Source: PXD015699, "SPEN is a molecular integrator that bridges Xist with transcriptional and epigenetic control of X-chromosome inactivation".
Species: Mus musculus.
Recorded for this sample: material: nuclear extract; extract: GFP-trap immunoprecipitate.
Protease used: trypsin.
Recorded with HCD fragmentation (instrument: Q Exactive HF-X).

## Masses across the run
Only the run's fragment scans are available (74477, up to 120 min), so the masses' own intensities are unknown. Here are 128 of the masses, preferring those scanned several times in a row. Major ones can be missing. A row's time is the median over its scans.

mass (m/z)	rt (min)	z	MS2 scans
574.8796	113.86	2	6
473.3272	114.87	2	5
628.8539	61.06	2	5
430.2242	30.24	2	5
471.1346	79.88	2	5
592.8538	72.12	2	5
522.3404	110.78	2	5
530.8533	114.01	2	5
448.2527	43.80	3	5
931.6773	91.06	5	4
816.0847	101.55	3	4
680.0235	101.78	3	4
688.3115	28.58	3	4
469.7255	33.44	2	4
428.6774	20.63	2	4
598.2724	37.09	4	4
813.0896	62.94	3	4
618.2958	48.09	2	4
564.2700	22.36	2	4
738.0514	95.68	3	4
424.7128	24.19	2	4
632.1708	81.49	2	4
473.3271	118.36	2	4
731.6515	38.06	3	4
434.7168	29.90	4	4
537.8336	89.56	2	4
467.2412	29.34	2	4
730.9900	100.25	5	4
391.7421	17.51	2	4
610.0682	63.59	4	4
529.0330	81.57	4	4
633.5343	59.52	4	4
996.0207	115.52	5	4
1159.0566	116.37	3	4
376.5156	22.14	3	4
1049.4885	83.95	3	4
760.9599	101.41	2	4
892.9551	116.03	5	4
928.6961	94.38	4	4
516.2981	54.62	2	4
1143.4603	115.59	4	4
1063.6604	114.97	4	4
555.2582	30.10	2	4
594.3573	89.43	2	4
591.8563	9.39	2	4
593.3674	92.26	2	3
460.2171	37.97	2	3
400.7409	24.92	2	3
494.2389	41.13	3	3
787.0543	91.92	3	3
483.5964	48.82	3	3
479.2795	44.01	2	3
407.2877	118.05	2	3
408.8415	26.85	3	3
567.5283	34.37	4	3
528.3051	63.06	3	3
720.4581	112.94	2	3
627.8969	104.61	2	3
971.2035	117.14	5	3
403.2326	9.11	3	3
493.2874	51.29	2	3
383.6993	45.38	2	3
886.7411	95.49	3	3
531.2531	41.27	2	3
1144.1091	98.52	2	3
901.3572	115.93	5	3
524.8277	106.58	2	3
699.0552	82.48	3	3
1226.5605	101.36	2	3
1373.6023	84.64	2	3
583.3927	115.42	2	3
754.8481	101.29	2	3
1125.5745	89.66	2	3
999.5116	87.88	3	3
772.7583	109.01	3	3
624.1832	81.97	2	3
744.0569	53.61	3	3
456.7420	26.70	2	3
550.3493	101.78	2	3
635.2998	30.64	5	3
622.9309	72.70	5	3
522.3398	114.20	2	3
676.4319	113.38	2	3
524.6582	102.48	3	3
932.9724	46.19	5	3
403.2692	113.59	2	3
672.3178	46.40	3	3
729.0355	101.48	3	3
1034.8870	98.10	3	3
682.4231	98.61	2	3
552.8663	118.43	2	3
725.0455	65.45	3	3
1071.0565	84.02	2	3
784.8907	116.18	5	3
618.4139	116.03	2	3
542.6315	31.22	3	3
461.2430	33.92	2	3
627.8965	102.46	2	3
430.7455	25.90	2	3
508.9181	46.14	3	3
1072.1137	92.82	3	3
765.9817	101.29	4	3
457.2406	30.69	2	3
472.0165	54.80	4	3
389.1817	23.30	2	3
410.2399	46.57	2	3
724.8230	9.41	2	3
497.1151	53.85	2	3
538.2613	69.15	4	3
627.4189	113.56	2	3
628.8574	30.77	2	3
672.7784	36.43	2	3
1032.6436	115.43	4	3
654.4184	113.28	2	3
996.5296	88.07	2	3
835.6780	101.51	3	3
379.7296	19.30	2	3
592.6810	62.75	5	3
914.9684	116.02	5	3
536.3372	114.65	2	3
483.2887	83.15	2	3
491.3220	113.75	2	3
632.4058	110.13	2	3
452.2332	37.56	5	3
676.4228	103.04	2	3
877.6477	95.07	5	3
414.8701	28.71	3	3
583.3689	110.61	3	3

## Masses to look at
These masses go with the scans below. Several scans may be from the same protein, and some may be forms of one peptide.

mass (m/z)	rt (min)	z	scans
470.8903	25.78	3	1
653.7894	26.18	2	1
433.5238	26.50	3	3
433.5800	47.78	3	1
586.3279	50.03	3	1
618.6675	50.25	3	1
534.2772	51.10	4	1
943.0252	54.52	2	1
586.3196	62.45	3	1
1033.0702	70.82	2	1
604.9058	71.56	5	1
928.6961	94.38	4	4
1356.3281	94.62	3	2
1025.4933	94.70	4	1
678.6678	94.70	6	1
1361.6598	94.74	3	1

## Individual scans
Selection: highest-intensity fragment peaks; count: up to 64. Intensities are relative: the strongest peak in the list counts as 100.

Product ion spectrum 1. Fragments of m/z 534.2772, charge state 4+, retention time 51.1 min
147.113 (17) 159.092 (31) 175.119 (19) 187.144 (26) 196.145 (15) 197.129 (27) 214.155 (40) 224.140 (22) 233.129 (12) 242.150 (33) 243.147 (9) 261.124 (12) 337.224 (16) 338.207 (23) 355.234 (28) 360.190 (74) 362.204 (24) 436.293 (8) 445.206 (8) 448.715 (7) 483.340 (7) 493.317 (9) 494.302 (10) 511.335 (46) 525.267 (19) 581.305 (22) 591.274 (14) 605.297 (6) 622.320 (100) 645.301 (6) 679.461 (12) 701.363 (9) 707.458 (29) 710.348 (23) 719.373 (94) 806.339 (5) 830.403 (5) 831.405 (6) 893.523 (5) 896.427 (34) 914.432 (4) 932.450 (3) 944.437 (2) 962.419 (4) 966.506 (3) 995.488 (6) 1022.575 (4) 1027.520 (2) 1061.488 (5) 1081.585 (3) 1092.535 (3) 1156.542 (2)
Suggested sequence: QLIVGVNKMDSTEPPYSQK (probable, 90%)
Protein: Elongation factor 1-alpha 1 (Eef1a1, P10126)
Peak annotations: y1+ at 147.113; a2+ at 214.155; b2-H2O+ at 224.140; internal-PY-CO at 233.129; b2+ at 242.150; internal-NK at 243.147; internal-PY at 261.124; b3-H2O+ at 337.224; b3-NH3+ at 338.207; b3+ at 355.234; y6++ at 360.190; y3+ at 362.204; b4-H2O+ at 436.293; internal-PPYS at 445.206; b5-H2O+ at 493.317; b5-NH3+ at 494.302; y4+ at 525.267; y5-NH3+ at 605.297; y5+ at 622.320; y6-H2O+ at 701.363; y6+ at 719.373; y7-H2O+ at 830.403

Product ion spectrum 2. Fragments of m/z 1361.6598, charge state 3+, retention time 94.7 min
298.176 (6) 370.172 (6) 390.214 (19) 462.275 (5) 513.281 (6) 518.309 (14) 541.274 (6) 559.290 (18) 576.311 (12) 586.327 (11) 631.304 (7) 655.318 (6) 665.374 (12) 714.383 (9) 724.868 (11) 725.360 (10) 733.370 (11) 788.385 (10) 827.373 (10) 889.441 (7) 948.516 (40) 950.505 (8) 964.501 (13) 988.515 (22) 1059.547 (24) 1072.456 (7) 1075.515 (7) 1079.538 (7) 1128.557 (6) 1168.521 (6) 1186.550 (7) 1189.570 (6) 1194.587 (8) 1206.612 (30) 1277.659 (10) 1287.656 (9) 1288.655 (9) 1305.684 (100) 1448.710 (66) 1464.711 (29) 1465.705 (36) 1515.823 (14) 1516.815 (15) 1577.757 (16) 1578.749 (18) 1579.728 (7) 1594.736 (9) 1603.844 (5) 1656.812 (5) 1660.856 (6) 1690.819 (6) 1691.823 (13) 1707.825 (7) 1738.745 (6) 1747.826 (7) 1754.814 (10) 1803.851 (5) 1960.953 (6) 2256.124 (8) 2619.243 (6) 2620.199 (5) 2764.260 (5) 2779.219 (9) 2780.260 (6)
Suggested sequence: KIGYNPDTVAFVPISGWNGDNM[+15.9949]LEPSANMPWFKGWK (probable, 90%)
Protein: Elongation factor 1-alpha 1 (Eef1a1, P10126)
Peak annotations: internal-PIS at 298.176; internal-PSAN at 370.172; y3+ at 390.214; b4+ at 462.275; y4+ at 518.309; internal-PISGW at 541.274; b5-NH3+ at 559.290; b5+ at 576.311; internal-PDTVAF at 631.304; internal-PISGWN at 655.318; y5+ at 665.374; y12++ at 724.868; b7+ at 788.385; b8+ at 889.441; y7+ at 948.516; b9+ at 988.515; b10+ at 1059.547; y8+ at 1079.538; b11-NH3+ at 1189.570; b11+ at 1206.612; b12-H2O+ at 1287.656; b12-NH3+ at 1288.655; b12+ at 1305.684; y12+ at 1448.710; b14+ at 1515.823; b14+ 13C at 1516.815; y13+ at 1577.757; y13+ 13C at 1578.749; y14+ at 1690.819; y14+ 13C at 1691.823

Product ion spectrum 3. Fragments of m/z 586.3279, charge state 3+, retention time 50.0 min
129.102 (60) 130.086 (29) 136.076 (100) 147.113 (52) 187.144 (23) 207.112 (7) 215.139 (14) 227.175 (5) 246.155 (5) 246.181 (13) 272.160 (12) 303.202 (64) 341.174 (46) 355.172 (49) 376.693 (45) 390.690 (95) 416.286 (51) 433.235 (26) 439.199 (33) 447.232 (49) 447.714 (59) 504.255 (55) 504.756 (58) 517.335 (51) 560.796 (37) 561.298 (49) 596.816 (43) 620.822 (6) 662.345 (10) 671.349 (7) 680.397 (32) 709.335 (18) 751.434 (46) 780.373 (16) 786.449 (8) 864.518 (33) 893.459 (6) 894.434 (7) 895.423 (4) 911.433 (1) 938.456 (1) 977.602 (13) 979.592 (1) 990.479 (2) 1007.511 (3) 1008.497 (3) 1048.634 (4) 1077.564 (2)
Suggested sequence: GQTREHALLAYTLGVK (confident, 99%)
Protein: Elongation factor 1-alpha 1 (Eef1a1, P10126) (or a close relative)
Peak annotations: y1-H2O+ at 129.102; y1-NH3+ at 130.086; imm Y at 136.076; y1+ at 147.113; internal-TL-CO at 187.144; internal-TL at 215.139; internal-LL at 227.175; y2+ at 246.181; internal-TLG at 272.160; y3+ at 303.202; b6++ at 355.172; b7++ at 390.690; y4+ at 416.286; b8++ at 447.232; y5+ at 517.335; b11++ at 620.822; b12-H2O++ at 662.345; b12++ at 671.349; y6+ at 680.397; b6+ at 709.335; y7+ at 751.434; b7+ at 780.373; y14++ at 786.449; y8+ at 864.518; b8+ at 893.459; y9+ at 977.602; y10+ at 1048.634

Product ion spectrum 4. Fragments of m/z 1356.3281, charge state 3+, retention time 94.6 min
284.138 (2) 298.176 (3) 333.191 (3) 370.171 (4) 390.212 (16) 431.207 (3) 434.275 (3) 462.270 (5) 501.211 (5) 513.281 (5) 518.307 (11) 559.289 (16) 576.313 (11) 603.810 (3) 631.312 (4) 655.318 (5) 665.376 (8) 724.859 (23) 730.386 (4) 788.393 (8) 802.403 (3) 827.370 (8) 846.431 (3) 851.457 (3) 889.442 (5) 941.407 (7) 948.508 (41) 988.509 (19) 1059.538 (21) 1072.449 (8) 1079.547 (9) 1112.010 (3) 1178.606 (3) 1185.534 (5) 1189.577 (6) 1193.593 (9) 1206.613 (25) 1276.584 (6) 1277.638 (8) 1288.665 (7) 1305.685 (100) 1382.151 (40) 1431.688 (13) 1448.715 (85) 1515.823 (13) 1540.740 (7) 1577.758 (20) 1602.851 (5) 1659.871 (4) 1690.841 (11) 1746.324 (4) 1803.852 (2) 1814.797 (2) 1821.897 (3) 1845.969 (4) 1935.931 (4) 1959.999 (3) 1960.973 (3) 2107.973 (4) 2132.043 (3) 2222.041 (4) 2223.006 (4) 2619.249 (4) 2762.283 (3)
Relative to scan 2, the neutral mass is about 16.00 Da lighter. Recurring here: scan 2's y4+, y5+, y7+, y8+, y12+, y12++, y13+ and y14+.
Suggested sequence: KIGYNPDTVAFVPISGWNGDNMLEPSANMPWFKGWK (confident, 99%)
Protein: Elongation factor 1-alpha 1 (Eef1a1, P10126)
Peak annotations: internal-PW at 284.138; internal-PIS at 298.176; y2+ at 333.191; internal-PSAN at 370.171; y3+ at 390.212; internal-PWF at 431.207; a4+ at 434.275; b4+ at 462.270; internal-PSANM at 501.211; y4+ at 518.307; b5-NH3+ at 559.289; b5+ at 576.313; b11++ at 603.810; internal-PDTVAF at 631.312; internal-PISGWN at 655.318; y5+ at 665.376; y12++ at 724.859; b7+ at 788.393; internal-PWFKGW at 802.403; y6+ at 851.457; b8+ at 889.442; y7+ at 948.508; b9+ at 988.509; b10+ at 1059.538; y8+ at 1079.547; b11-NH3+ at 1189.577; y9+ at 1193.593; b11+ at 1206.613; y22++ at 1276.584; b12-NH3+ at 1288.665; b12+ at 1305.685; y12-NH3+ at 1431.688; y12+ at 1448.715; b14+ at 1515.823; y13+ at 1577.758; b15+ at 1602.851; b16+ at 1659.871; y14+ at 1690.841; y31++ at 1746.324; y15+ at 1821.897; b17+ at 1845.969; y16+ at 1935.931; b18+ at 1959.999; y18+ at 2107.973; b20+ at 2132.043; b24+ at 2619.249; y24+ at 2762.283

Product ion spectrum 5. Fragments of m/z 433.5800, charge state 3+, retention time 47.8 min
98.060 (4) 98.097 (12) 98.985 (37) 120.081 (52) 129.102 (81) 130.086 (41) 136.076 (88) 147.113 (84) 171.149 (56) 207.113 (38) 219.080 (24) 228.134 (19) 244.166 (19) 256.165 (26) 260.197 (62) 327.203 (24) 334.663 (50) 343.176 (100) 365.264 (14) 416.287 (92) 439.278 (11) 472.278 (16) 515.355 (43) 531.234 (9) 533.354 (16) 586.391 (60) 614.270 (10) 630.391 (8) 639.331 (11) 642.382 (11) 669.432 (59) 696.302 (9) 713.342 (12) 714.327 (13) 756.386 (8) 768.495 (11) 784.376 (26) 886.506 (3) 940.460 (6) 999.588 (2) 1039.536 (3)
Suggested sequence: DMRQT[-18.0106]VAVGVIK (likely, 75%) / D[-18.0106]MRQTVAVGVIK (unlikely, 10%)
Protein: Elongation factor 1-alpha 1 (Eef1a1, P10126) (or a close relative)
Peak annotations for the first candidate: y1-H2O+ at 129.102; y1-NH3+ at 130.086; y1+ at 147.113; a2+ at 219.080; internal-AVG at 228.134; internal-VGV at 256.165; y2+ at 260.197; internal-VAVG at 327.203; y4+ at 416.287; y5+ at 515.355; b4+ at 531.234; y6+ at 586.391; b5+ at 614.270; b6+ at 713.342; a7+ at 756.386; y8+ at 768.495; b7+ at 784.376; b9+ at 940.460; b10+ at 1039.536

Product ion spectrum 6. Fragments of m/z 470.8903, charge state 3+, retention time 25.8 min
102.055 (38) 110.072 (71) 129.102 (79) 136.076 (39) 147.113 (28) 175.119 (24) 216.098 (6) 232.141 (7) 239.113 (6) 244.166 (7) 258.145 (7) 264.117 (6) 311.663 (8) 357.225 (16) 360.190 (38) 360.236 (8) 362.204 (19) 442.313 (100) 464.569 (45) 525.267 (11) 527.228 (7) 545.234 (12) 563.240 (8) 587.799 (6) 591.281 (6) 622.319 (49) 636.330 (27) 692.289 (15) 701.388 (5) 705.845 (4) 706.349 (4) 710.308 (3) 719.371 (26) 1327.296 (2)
Against scan 1, this peptide measures about 723.43 Da lighter. Recurring here: scan 1's y1+, y3+, y4+, y5+, y6+ and y6++.
Suggested sequence: KMDSTEPPYSQK (confident, 99%)
Protein: Elongation factor 1-alpha 1 (Eef1a1, P10126)
Peak annotations: imm E at 102.055; y1-H2O+ at 129.102; imm Y at 136.076; y1+ at 147.113; y2-NH3+ at 258.145; y5++ at 311.663; y6++ at 360.190; y3+ at 362.204; y4+ at 525.267; b5-H2O+ at 545.234; y5+ at 622.319; b6+ at 692.289; y6+ at 719.371

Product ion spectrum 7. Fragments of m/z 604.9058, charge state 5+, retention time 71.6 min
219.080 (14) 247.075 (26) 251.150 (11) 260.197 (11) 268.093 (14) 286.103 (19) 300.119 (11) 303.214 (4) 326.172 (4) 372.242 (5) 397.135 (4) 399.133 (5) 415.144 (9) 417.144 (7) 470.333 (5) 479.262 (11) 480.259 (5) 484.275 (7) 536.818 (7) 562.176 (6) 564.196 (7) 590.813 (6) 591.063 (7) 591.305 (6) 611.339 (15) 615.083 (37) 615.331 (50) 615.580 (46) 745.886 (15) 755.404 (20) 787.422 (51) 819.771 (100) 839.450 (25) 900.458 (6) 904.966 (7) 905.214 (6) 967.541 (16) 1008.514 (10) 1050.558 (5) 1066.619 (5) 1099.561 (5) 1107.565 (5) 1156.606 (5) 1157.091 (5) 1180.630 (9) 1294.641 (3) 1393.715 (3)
Suggested sequence: MDSTEPPYSQKRYEEIVKEVSTYIK (probable, 90%)
Protein: Elongation factor 1-alpha 1 (Eef1a1, P10126)
Peak annotations: a2+ at 219.080; b2+ at 247.075; y2+ at 260.197; b4-H2O+ at 417.144; y8++ at 484.275; b5+ at 564.196; y5+ at 611.339; y19+++ at 787.422; y20+++ at 819.771; y7+ at 839.450; y8+ at 967.541; y17++ at 1050.558; y9+ at 1066.619; y19++ at 1180.630

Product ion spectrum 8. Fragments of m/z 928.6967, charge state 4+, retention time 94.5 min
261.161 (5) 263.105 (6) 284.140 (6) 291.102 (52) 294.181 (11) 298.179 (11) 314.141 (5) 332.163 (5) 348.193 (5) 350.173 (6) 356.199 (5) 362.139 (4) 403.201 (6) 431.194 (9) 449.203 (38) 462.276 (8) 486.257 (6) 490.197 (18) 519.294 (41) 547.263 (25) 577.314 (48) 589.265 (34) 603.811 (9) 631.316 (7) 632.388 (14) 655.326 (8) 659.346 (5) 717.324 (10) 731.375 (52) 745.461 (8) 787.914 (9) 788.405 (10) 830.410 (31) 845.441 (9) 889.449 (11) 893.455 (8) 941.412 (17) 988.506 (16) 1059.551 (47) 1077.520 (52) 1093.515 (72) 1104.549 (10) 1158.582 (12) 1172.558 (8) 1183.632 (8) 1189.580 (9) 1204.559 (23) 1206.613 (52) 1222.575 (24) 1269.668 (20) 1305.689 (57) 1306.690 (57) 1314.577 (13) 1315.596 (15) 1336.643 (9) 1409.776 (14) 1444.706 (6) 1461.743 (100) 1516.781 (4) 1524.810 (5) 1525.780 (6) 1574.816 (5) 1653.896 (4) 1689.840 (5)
Relative to scan 2, the neutral mass is about 371.20 Da lighter. Recurring here: that scan's b4+, b8+, b9+, b10+, b11+ and b12+. Shifted by that mass: that scan's y5+ to 294.181 (y2+ here), y7+ to 577.314 (y4+ here).
Suggested sequence: KIGYNPDTVAFVPISGWNGDNMLEPSANM[+15.9949]PWFK (probable, 90%)
Protein: Elongation factor 1-alpha 1 (Eef1a1, P10126)
Peak annotations: y2+ at 294.181; internal-PIS at 298.179; b4+ at 462.276; internal-YNPD at 490.197; y9++ at 547.263; y4+ at 577.314; b11++ at 603.811; internal-PISGWN at 655.326; b7+ at 788.405; b8+ at 889.449; b9+ at 988.506; b10+ at 1059.551; y9+ at 1093.515; b11-NH3+ at 1189.580; y10-H2O+ at 1204.559; b11+ at 1206.613; y10+ at 1222.575; b12+ at 1305.689; b12+ 13C at 1306.690

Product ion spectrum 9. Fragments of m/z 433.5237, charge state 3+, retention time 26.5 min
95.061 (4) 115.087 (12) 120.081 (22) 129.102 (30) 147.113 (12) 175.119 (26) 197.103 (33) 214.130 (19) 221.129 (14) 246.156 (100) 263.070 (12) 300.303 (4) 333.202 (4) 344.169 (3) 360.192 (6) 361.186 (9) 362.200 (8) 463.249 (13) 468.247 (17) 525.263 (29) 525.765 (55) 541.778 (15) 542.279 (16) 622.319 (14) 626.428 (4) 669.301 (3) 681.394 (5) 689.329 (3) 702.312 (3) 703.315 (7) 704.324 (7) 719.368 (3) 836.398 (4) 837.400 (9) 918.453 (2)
Against scan 6, the neutral mass is about 112.10 Da lighter. Recurring here: scan 6's y1+, y3+, y4+, y5+, y6+ and y6++.
Suggested sequence: M[+15.9949]DSTEPPYSQK (confident, 99%)
Protein: Elongation factor 1-alpha 1 (Eef1a1, P10126)
Peak annotations: y1-H2O+ at 129.102; y1+ at 147.113; b2+ at 263.070; y6++ at 360.192; y3+ at 362.200; y4+ at 525.263; y5+ at 622.319; y6+ at 719.368

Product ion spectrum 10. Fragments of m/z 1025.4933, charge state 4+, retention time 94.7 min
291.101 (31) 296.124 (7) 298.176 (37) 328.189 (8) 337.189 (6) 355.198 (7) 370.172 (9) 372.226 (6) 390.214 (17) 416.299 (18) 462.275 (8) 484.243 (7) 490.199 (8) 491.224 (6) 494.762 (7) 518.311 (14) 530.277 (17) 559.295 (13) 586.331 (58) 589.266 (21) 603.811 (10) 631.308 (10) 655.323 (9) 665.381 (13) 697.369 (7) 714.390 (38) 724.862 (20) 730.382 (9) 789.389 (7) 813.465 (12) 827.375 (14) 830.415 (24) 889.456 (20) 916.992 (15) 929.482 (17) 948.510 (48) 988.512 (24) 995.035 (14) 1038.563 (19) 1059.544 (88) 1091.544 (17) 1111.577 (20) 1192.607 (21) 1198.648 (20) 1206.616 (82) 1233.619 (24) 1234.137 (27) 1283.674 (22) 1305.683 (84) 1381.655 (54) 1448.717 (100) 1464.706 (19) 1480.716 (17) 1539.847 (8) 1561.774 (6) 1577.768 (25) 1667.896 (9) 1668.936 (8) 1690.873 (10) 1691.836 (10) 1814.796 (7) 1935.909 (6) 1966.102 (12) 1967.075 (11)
Compared with scan 2, the neutral mass is about 15.99 Da heavier. Shared peaks include scan 2's b12+, y3+, y4+, y5+, y7+, y12+, y12++ and y13+.
Suggested sequence: KIGYNPDTVAFVPISGW[+15.9949]NGDNM[+15.9949]LEPSANMPWFKGWK (likely, 75%) / KIGYNPDTVAFVP[+15.9949]ISGWNGDNM[+15.9949]LEPSANMPWFKGWK (unlikely, 10%)
Protein: Elongation factor 1-alpha 1 (Eef1a1, P10126)
Peak annotations for the first candidate: internal-PIS at 298.176; b6++ at 337.189; internal-PISG at 355.198; internal-PSAN at 370.172; y3+ at 390.214; b4+ at 462.275; internal-PDTVA at 484.243; internal-DNM[+15.9949]L at 490.199; b9++ at 494.762; y4+ at 518.311; b10++ at 530.277; b5-NH3+ at 559.295; b11++ at 603.811; internal-PDTVAF at 631.308; y5+ at 665.381; y12++ at 724.862; y13++ at 789.389; b8+ at 889.456; y7+ at 948.510; b9+ at 988.512; b10+ at 1059.544; b11+ at 1206.616; b12+ at 1305.683; y12+ at 1448.717; y13+ at 1577.768; y14+ at 1690.873

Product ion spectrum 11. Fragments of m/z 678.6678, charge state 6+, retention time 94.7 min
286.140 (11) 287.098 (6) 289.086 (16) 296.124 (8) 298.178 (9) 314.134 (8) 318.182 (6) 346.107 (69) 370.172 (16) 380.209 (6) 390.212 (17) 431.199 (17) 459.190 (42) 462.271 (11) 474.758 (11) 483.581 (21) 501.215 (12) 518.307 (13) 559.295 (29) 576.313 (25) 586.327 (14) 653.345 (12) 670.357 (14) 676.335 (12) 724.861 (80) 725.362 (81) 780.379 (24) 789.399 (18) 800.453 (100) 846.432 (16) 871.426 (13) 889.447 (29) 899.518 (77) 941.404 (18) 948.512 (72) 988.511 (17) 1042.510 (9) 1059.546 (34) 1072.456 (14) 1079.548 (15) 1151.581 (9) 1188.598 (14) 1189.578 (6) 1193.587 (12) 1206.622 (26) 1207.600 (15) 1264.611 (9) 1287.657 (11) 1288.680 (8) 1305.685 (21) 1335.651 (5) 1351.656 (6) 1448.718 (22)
Same neutral mass as scan 4, at another charge and at about the same time. Recurring here: that scan's b12+, y3+, y4+, y7+, y8+, y9+, y12+ and y12++.
Suggested sequence: KIGYNPDTVAFVPISGWNGDNMLEPSANMPWFKGWK (probable, 90%)
Protein: Elongation factor 1-alpha 1 (Eef1a1, P10126)
Peak annotations: internal-NGD at 287.098; internal-PDT-H2O at 296.124; internal-PIS at 298.178; internal-PDT at 314.134; internal-VAF at 318.182; internal-PSAN at 370.172; y3+ at 390.212; b4+ at 462.271; y7++ at 474.758; y12+++ at 483.581; internal-PSANM at 501.215; y4+ at 518.307; b5-NH3+ at 559.295; b5+ at 576.313; b12++ at 653.345; y11++ at 676.335; y12++ at 724.861; y12++ 13C at 725.362; y13-H2O++ at 780.379; b8-H2O+ at 871.426; b8+ at 889.447; y7+ at 948.512; b9+ at 988.511; b10-NH3+ at 1042.510; b10+ at 1059.546; y8+ at 1079.548; b11-H2O+ at 1188.598; b11-NH3+ at 1189.578; y9+ at 1193.587; b11+ at 1206.622; b12-H2O+ at 1287.657; b12+ at 1305.685; y11+ at 1351.656; y12+ at 1448.718

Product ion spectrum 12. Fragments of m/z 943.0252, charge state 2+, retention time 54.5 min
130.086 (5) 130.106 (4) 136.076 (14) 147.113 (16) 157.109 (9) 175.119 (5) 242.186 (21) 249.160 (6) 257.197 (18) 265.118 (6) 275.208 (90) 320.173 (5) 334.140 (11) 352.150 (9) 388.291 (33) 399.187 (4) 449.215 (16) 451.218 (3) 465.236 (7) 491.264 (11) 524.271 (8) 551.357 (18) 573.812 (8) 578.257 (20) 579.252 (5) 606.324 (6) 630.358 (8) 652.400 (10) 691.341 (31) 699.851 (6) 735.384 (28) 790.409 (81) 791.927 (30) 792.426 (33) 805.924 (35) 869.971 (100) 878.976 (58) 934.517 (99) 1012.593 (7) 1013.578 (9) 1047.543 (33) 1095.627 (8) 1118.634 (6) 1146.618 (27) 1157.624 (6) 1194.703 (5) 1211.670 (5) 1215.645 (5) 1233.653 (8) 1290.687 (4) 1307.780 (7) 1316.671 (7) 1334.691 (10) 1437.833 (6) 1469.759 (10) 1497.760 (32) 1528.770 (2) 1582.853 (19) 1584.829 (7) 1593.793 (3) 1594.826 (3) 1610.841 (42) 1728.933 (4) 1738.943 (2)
Suggested sequence: RYEEIVKEVSTYIKK (confident, 99%)
Protein: Elongation factor 1-alpha 1 (Eef1a1, P10126)
Peak annotations: y1-NH3+ at 130.086; imm Y at 136.076; y1+ at 147.113; internal-IK at 242.186; y2-H2O+ at 257.197; internal-TY at 265.118; y2+ at 275.208; b2+ at 320.173; internal-STY-H2O at 334.140; internal-STY at 352.150; y3+ at 388.291; b3+ at 449.215; internal-VSTY at 451.218; internal-STYI at 465.236; b8++ at 524.271; y4+ at 551.357; b9++ at 573.812; b4+ at 578.257; y5+ at 652.400; b5+ at 691.341; b6+ at 790.409; b13++ at 805.924; b14++ at 869.971; p-NH3++ at 934.517; b8+ at 1047.543; y9+ at 1095.627; b9+ at 1146.618; y10+ at 1194.703; b10-H2O+ at 1215.645; b10+ at 1233.653; y11+ at 1307.780; b11-H2O+ at 1316.671; b11+ at 1334.691; a12+ at 1469.759; b12+ at 1497.760; a13+ at 1582.853; b13-NH3+ at 1593.793; b13+ at 1610.841; y14+ at 1728.933; b14+ at 1738.943

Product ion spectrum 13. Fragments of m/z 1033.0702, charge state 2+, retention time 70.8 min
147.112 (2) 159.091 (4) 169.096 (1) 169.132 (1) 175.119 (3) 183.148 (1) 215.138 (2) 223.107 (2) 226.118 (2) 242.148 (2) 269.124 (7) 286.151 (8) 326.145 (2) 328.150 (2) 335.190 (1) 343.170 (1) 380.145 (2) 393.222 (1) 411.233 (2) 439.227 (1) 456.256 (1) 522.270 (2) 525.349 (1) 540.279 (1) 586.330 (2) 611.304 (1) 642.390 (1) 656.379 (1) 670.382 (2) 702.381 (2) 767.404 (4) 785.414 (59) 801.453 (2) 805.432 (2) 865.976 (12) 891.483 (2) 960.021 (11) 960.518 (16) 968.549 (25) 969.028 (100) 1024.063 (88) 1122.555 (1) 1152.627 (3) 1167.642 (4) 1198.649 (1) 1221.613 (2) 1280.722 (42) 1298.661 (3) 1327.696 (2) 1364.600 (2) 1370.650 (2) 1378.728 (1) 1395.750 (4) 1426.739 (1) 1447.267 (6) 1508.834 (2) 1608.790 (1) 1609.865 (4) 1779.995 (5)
Suggested sequence: ERGITIDISLWK[+42.0470]FETSK (probable, 85%)
Protein: Elongation factor 1-alpha 1 (Eef1a1, P10126)
Peak annotations: y1+ at 147.112; imm W at 159.091; internal-IT at 215.138; b2-NH3+ at 269.124; b2+ at 286.151; b3-NH3+ at 326.145; y3+ at 335.190; b3+ at 343.170; b4-NH3+ at 439.227; b4+ at 456.256; b5-NH3+ at 540.279; y5+ at 611.304; a6+ at 642.390; b6+ at 670.382; b7-H2O+ at 767.404; b7+ at 785.414; b13++ at 801.453; y13++ at 805.432; b14++ at 865.976; b16++ at 960.021; b16++ 13C at 960.518; y16++ at 968.549; p-H2O++ at 1024.063; y9+ at 1167.642; y10+ at 1280.722; y11-NH3+ at 1378.728; y11+ at 1395.750; y12+ at 1508.834; y13+ at 1609.865; y15+ at 1779.995

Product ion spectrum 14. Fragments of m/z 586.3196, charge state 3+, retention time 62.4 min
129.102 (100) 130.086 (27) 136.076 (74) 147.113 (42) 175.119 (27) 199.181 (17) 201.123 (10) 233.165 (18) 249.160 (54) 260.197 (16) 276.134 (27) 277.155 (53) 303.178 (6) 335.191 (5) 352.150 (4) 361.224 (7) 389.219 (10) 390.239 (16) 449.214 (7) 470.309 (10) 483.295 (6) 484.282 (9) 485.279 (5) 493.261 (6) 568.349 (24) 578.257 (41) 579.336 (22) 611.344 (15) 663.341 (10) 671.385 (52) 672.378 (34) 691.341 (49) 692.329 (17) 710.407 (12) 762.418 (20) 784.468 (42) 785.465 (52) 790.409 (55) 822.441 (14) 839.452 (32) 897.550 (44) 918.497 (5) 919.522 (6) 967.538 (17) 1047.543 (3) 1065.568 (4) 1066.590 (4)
Relative to scan 12, this peptide measures about 128.10 Da lighter. The peaks in common include that scan's b3+, b4+, b5+, b6+, b8+ and y1+. Moved by the same mass: that scan's y3+ to 260.197 (y2+ here), y9+ to 967.538 (y8+ here).
Suggested sequence: RYEEIVKEVSTYIK (confident, 99%)
Protein: Elongation factor 1-alpha 1 (Eef1a1, P10126)
Peak annotations: y1-H2O+ at 129.102; y1-NH3+ at 130.086; imm Y at 136.076; y1+ at 147.113; y2+ at 260.197; internal-STY at 352.150; b3+ at 449.214; y8++ at 484.282; b4+ at 578.257; y5+ at 611.344; b5+ at 691.341; y6+ at 710.407; a6+ at 762.418; b6+ at 790.409; y7+ at 839.452; b7+ at 918.497; y8+ at 967.538; b8+ at 1047.543

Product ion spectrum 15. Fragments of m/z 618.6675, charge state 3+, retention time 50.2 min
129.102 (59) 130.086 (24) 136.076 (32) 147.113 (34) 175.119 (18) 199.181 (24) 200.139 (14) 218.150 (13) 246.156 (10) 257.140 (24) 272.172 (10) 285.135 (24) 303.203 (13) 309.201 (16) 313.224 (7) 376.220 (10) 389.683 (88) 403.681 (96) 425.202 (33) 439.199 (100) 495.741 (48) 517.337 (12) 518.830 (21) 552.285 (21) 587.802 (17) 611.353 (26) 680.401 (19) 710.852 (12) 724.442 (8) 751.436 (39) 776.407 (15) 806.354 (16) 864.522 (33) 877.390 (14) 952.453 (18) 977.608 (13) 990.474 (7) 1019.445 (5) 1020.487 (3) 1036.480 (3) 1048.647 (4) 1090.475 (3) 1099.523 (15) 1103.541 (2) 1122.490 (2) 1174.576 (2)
Against scan 3, this peptide measures about 97.02 Da heavier. Recurring here: that scan's y1+, y3+, y5+, y6+, y7+, y8+, y9+ and y10+. Shifted by that mass, divided by the ion's charge: scan 3's b6+ to 806.354 (b7+ here), b6++ to 403.681 (b7++ here), b7+ to 877.390 (b8+ here), b7++ to 439.199 (b8++ here), b8+ to 990.474 (b9+ here).
Suggested sequence: N[-17.0265]GQTREHALLAYTLGVK (possible, 55%) / NGQ[-17.0265]TREHALLAYTLGVK (unlikely, 15%)
Protein: Elongation factor 1-alpha 1 (Eef1a1, P10126) (or a close relative), if the peptide is right
Peak annotations for the first candidate: y1-H2O+ at 129.102; y1-NH3+ at 130.086; imm Y at 136.076; y1+ at 147.113; y3+ at 303.203; y7++ at 376.220; b7++ at 403.681; b8++ at 439.199; b9++ at 495.741; y5+ at 517.337; b10++ at 552.285; b11++ at 587.802; y6+ at 680.401; b13-H2O++ at 710.852; y7+ at 751.436; b14++ at 776.407; b7+ at 806.354; y8+ at 864.522; b8+ at 877.390; y9+ at 977.608; b9+ at 990.474; y10+ at 1048.647

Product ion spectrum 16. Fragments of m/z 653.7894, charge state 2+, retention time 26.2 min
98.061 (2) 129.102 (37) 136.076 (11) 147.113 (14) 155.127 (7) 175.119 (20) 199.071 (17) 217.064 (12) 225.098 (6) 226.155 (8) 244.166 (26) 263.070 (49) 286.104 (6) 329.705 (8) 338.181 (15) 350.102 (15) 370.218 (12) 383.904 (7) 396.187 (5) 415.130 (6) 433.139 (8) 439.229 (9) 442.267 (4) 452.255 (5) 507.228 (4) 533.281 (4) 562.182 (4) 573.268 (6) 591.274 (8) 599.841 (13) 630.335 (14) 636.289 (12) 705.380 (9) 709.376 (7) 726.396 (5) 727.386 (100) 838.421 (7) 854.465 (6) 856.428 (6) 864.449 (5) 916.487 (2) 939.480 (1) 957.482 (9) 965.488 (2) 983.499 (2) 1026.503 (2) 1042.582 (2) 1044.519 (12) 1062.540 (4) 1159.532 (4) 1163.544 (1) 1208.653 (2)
Relative to scan 9, this peptide measures about 8.01 Da heavier. Shared peaks include that scan's b2+. Moved by the same mass: scan 9's y1+ to 155.127, y3+ to 370.218, y4+ to 533.281, y5+ to 630.335, y6+ to 727.386.
Suggested sequence: M[+15.9949]DSTEPPYSQK[+8.0142] (confident, 99%)
Protein: Elongation factor 1-alpha 1 (Eef1a1, P10126)
Peak annotations: imm Y at 136.076; y1+ at 155.127; b2-CH4SO+ at 199.071; b2+ at 263.070; b3-CH4SO+ at 286.104; b3+ at 350.102; y3+ at 370.218; b4-H2O+ at 433.139; y4+ at 533.281; b5-H2O+ at 562.182; internal-PPYSQ at 573.268; y5+ at 630.335; y6-H2O+ at 709.376; y6+ at 727.386; y7-H2O+ at 838.421; y7+ at 856.428; y8+ at 957.482; y9-H2O+ at 1026.503; y9+ at 1044.519; y10+ at 1159.532

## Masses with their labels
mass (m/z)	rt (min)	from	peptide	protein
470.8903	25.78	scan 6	KMDSTEPPYSQK	Eef1a1
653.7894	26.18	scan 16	M[+15.9949]DSTEPPYSQK[+8.0142]	Eef1a1
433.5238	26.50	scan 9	M[+15.9949]DSTEPPYSQK	Eef1a1
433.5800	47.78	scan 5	DMRQT[-18.0106]VAVGVIK (site uncertain)	Eef1a1 (or a close relative)
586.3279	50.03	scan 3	GQTREHALLAYTLGVK	Eef1a1 (or a close relative)
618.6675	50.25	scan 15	N[-17.0265]GQTREHALLAYTLGVK (uncertain)	Eef1a1 (or a close relative), if the peptide is right
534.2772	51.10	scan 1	QLIVGVNKMDSTEPPYSQK	Eef1a1
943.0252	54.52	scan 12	RYEEIVKEVSTYIKK	Eef1a1
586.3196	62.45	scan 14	RYEEIVKEVSTYIK	Eef1a1
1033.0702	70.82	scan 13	ERGITIDISLWK[+42.0470]FETSK	Eef1a1
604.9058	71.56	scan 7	MDSTEPPYSQKRYEEIVKEVSTYIK	Eef1a1
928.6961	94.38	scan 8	KIGYNPDTVAFVPISGWNGDNMLEPSANM[+15.9949]PWFK	Eef1a1
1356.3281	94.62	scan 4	KIGYNPDTVAFVPISGWNGDNMLEPSANMPWFKGWK	Eef1a1
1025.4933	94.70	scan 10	KIGYNPDTVAFVPISGW[+15.9949]NGDNM[+15.9949]LEPSANMPWFKGWK (site uncertain)	Eef1a1
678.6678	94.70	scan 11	KIGYNPDTVAFVPISGWNGDNMLEPSANMPWFKGWK	Eef1a1
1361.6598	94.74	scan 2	KIGYNPDTVAFVPISGWNGDNM[+15.9949]LEPSANMPWFKGWK	Eef1a1

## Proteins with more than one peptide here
- Scans 1, 2, 3, 4, 5, 6, 7, 8, 9, 10, 11, 12, 13, 14 and 16: 11 peptides of Elongation factor 1-alpha 1 (Eef1a1, P10126). These scans cover residues 68-84, 131-215 and 428-439 of its 462 residues. 2 of the peptides could also come from a close relative. Scan 15 may belong here too.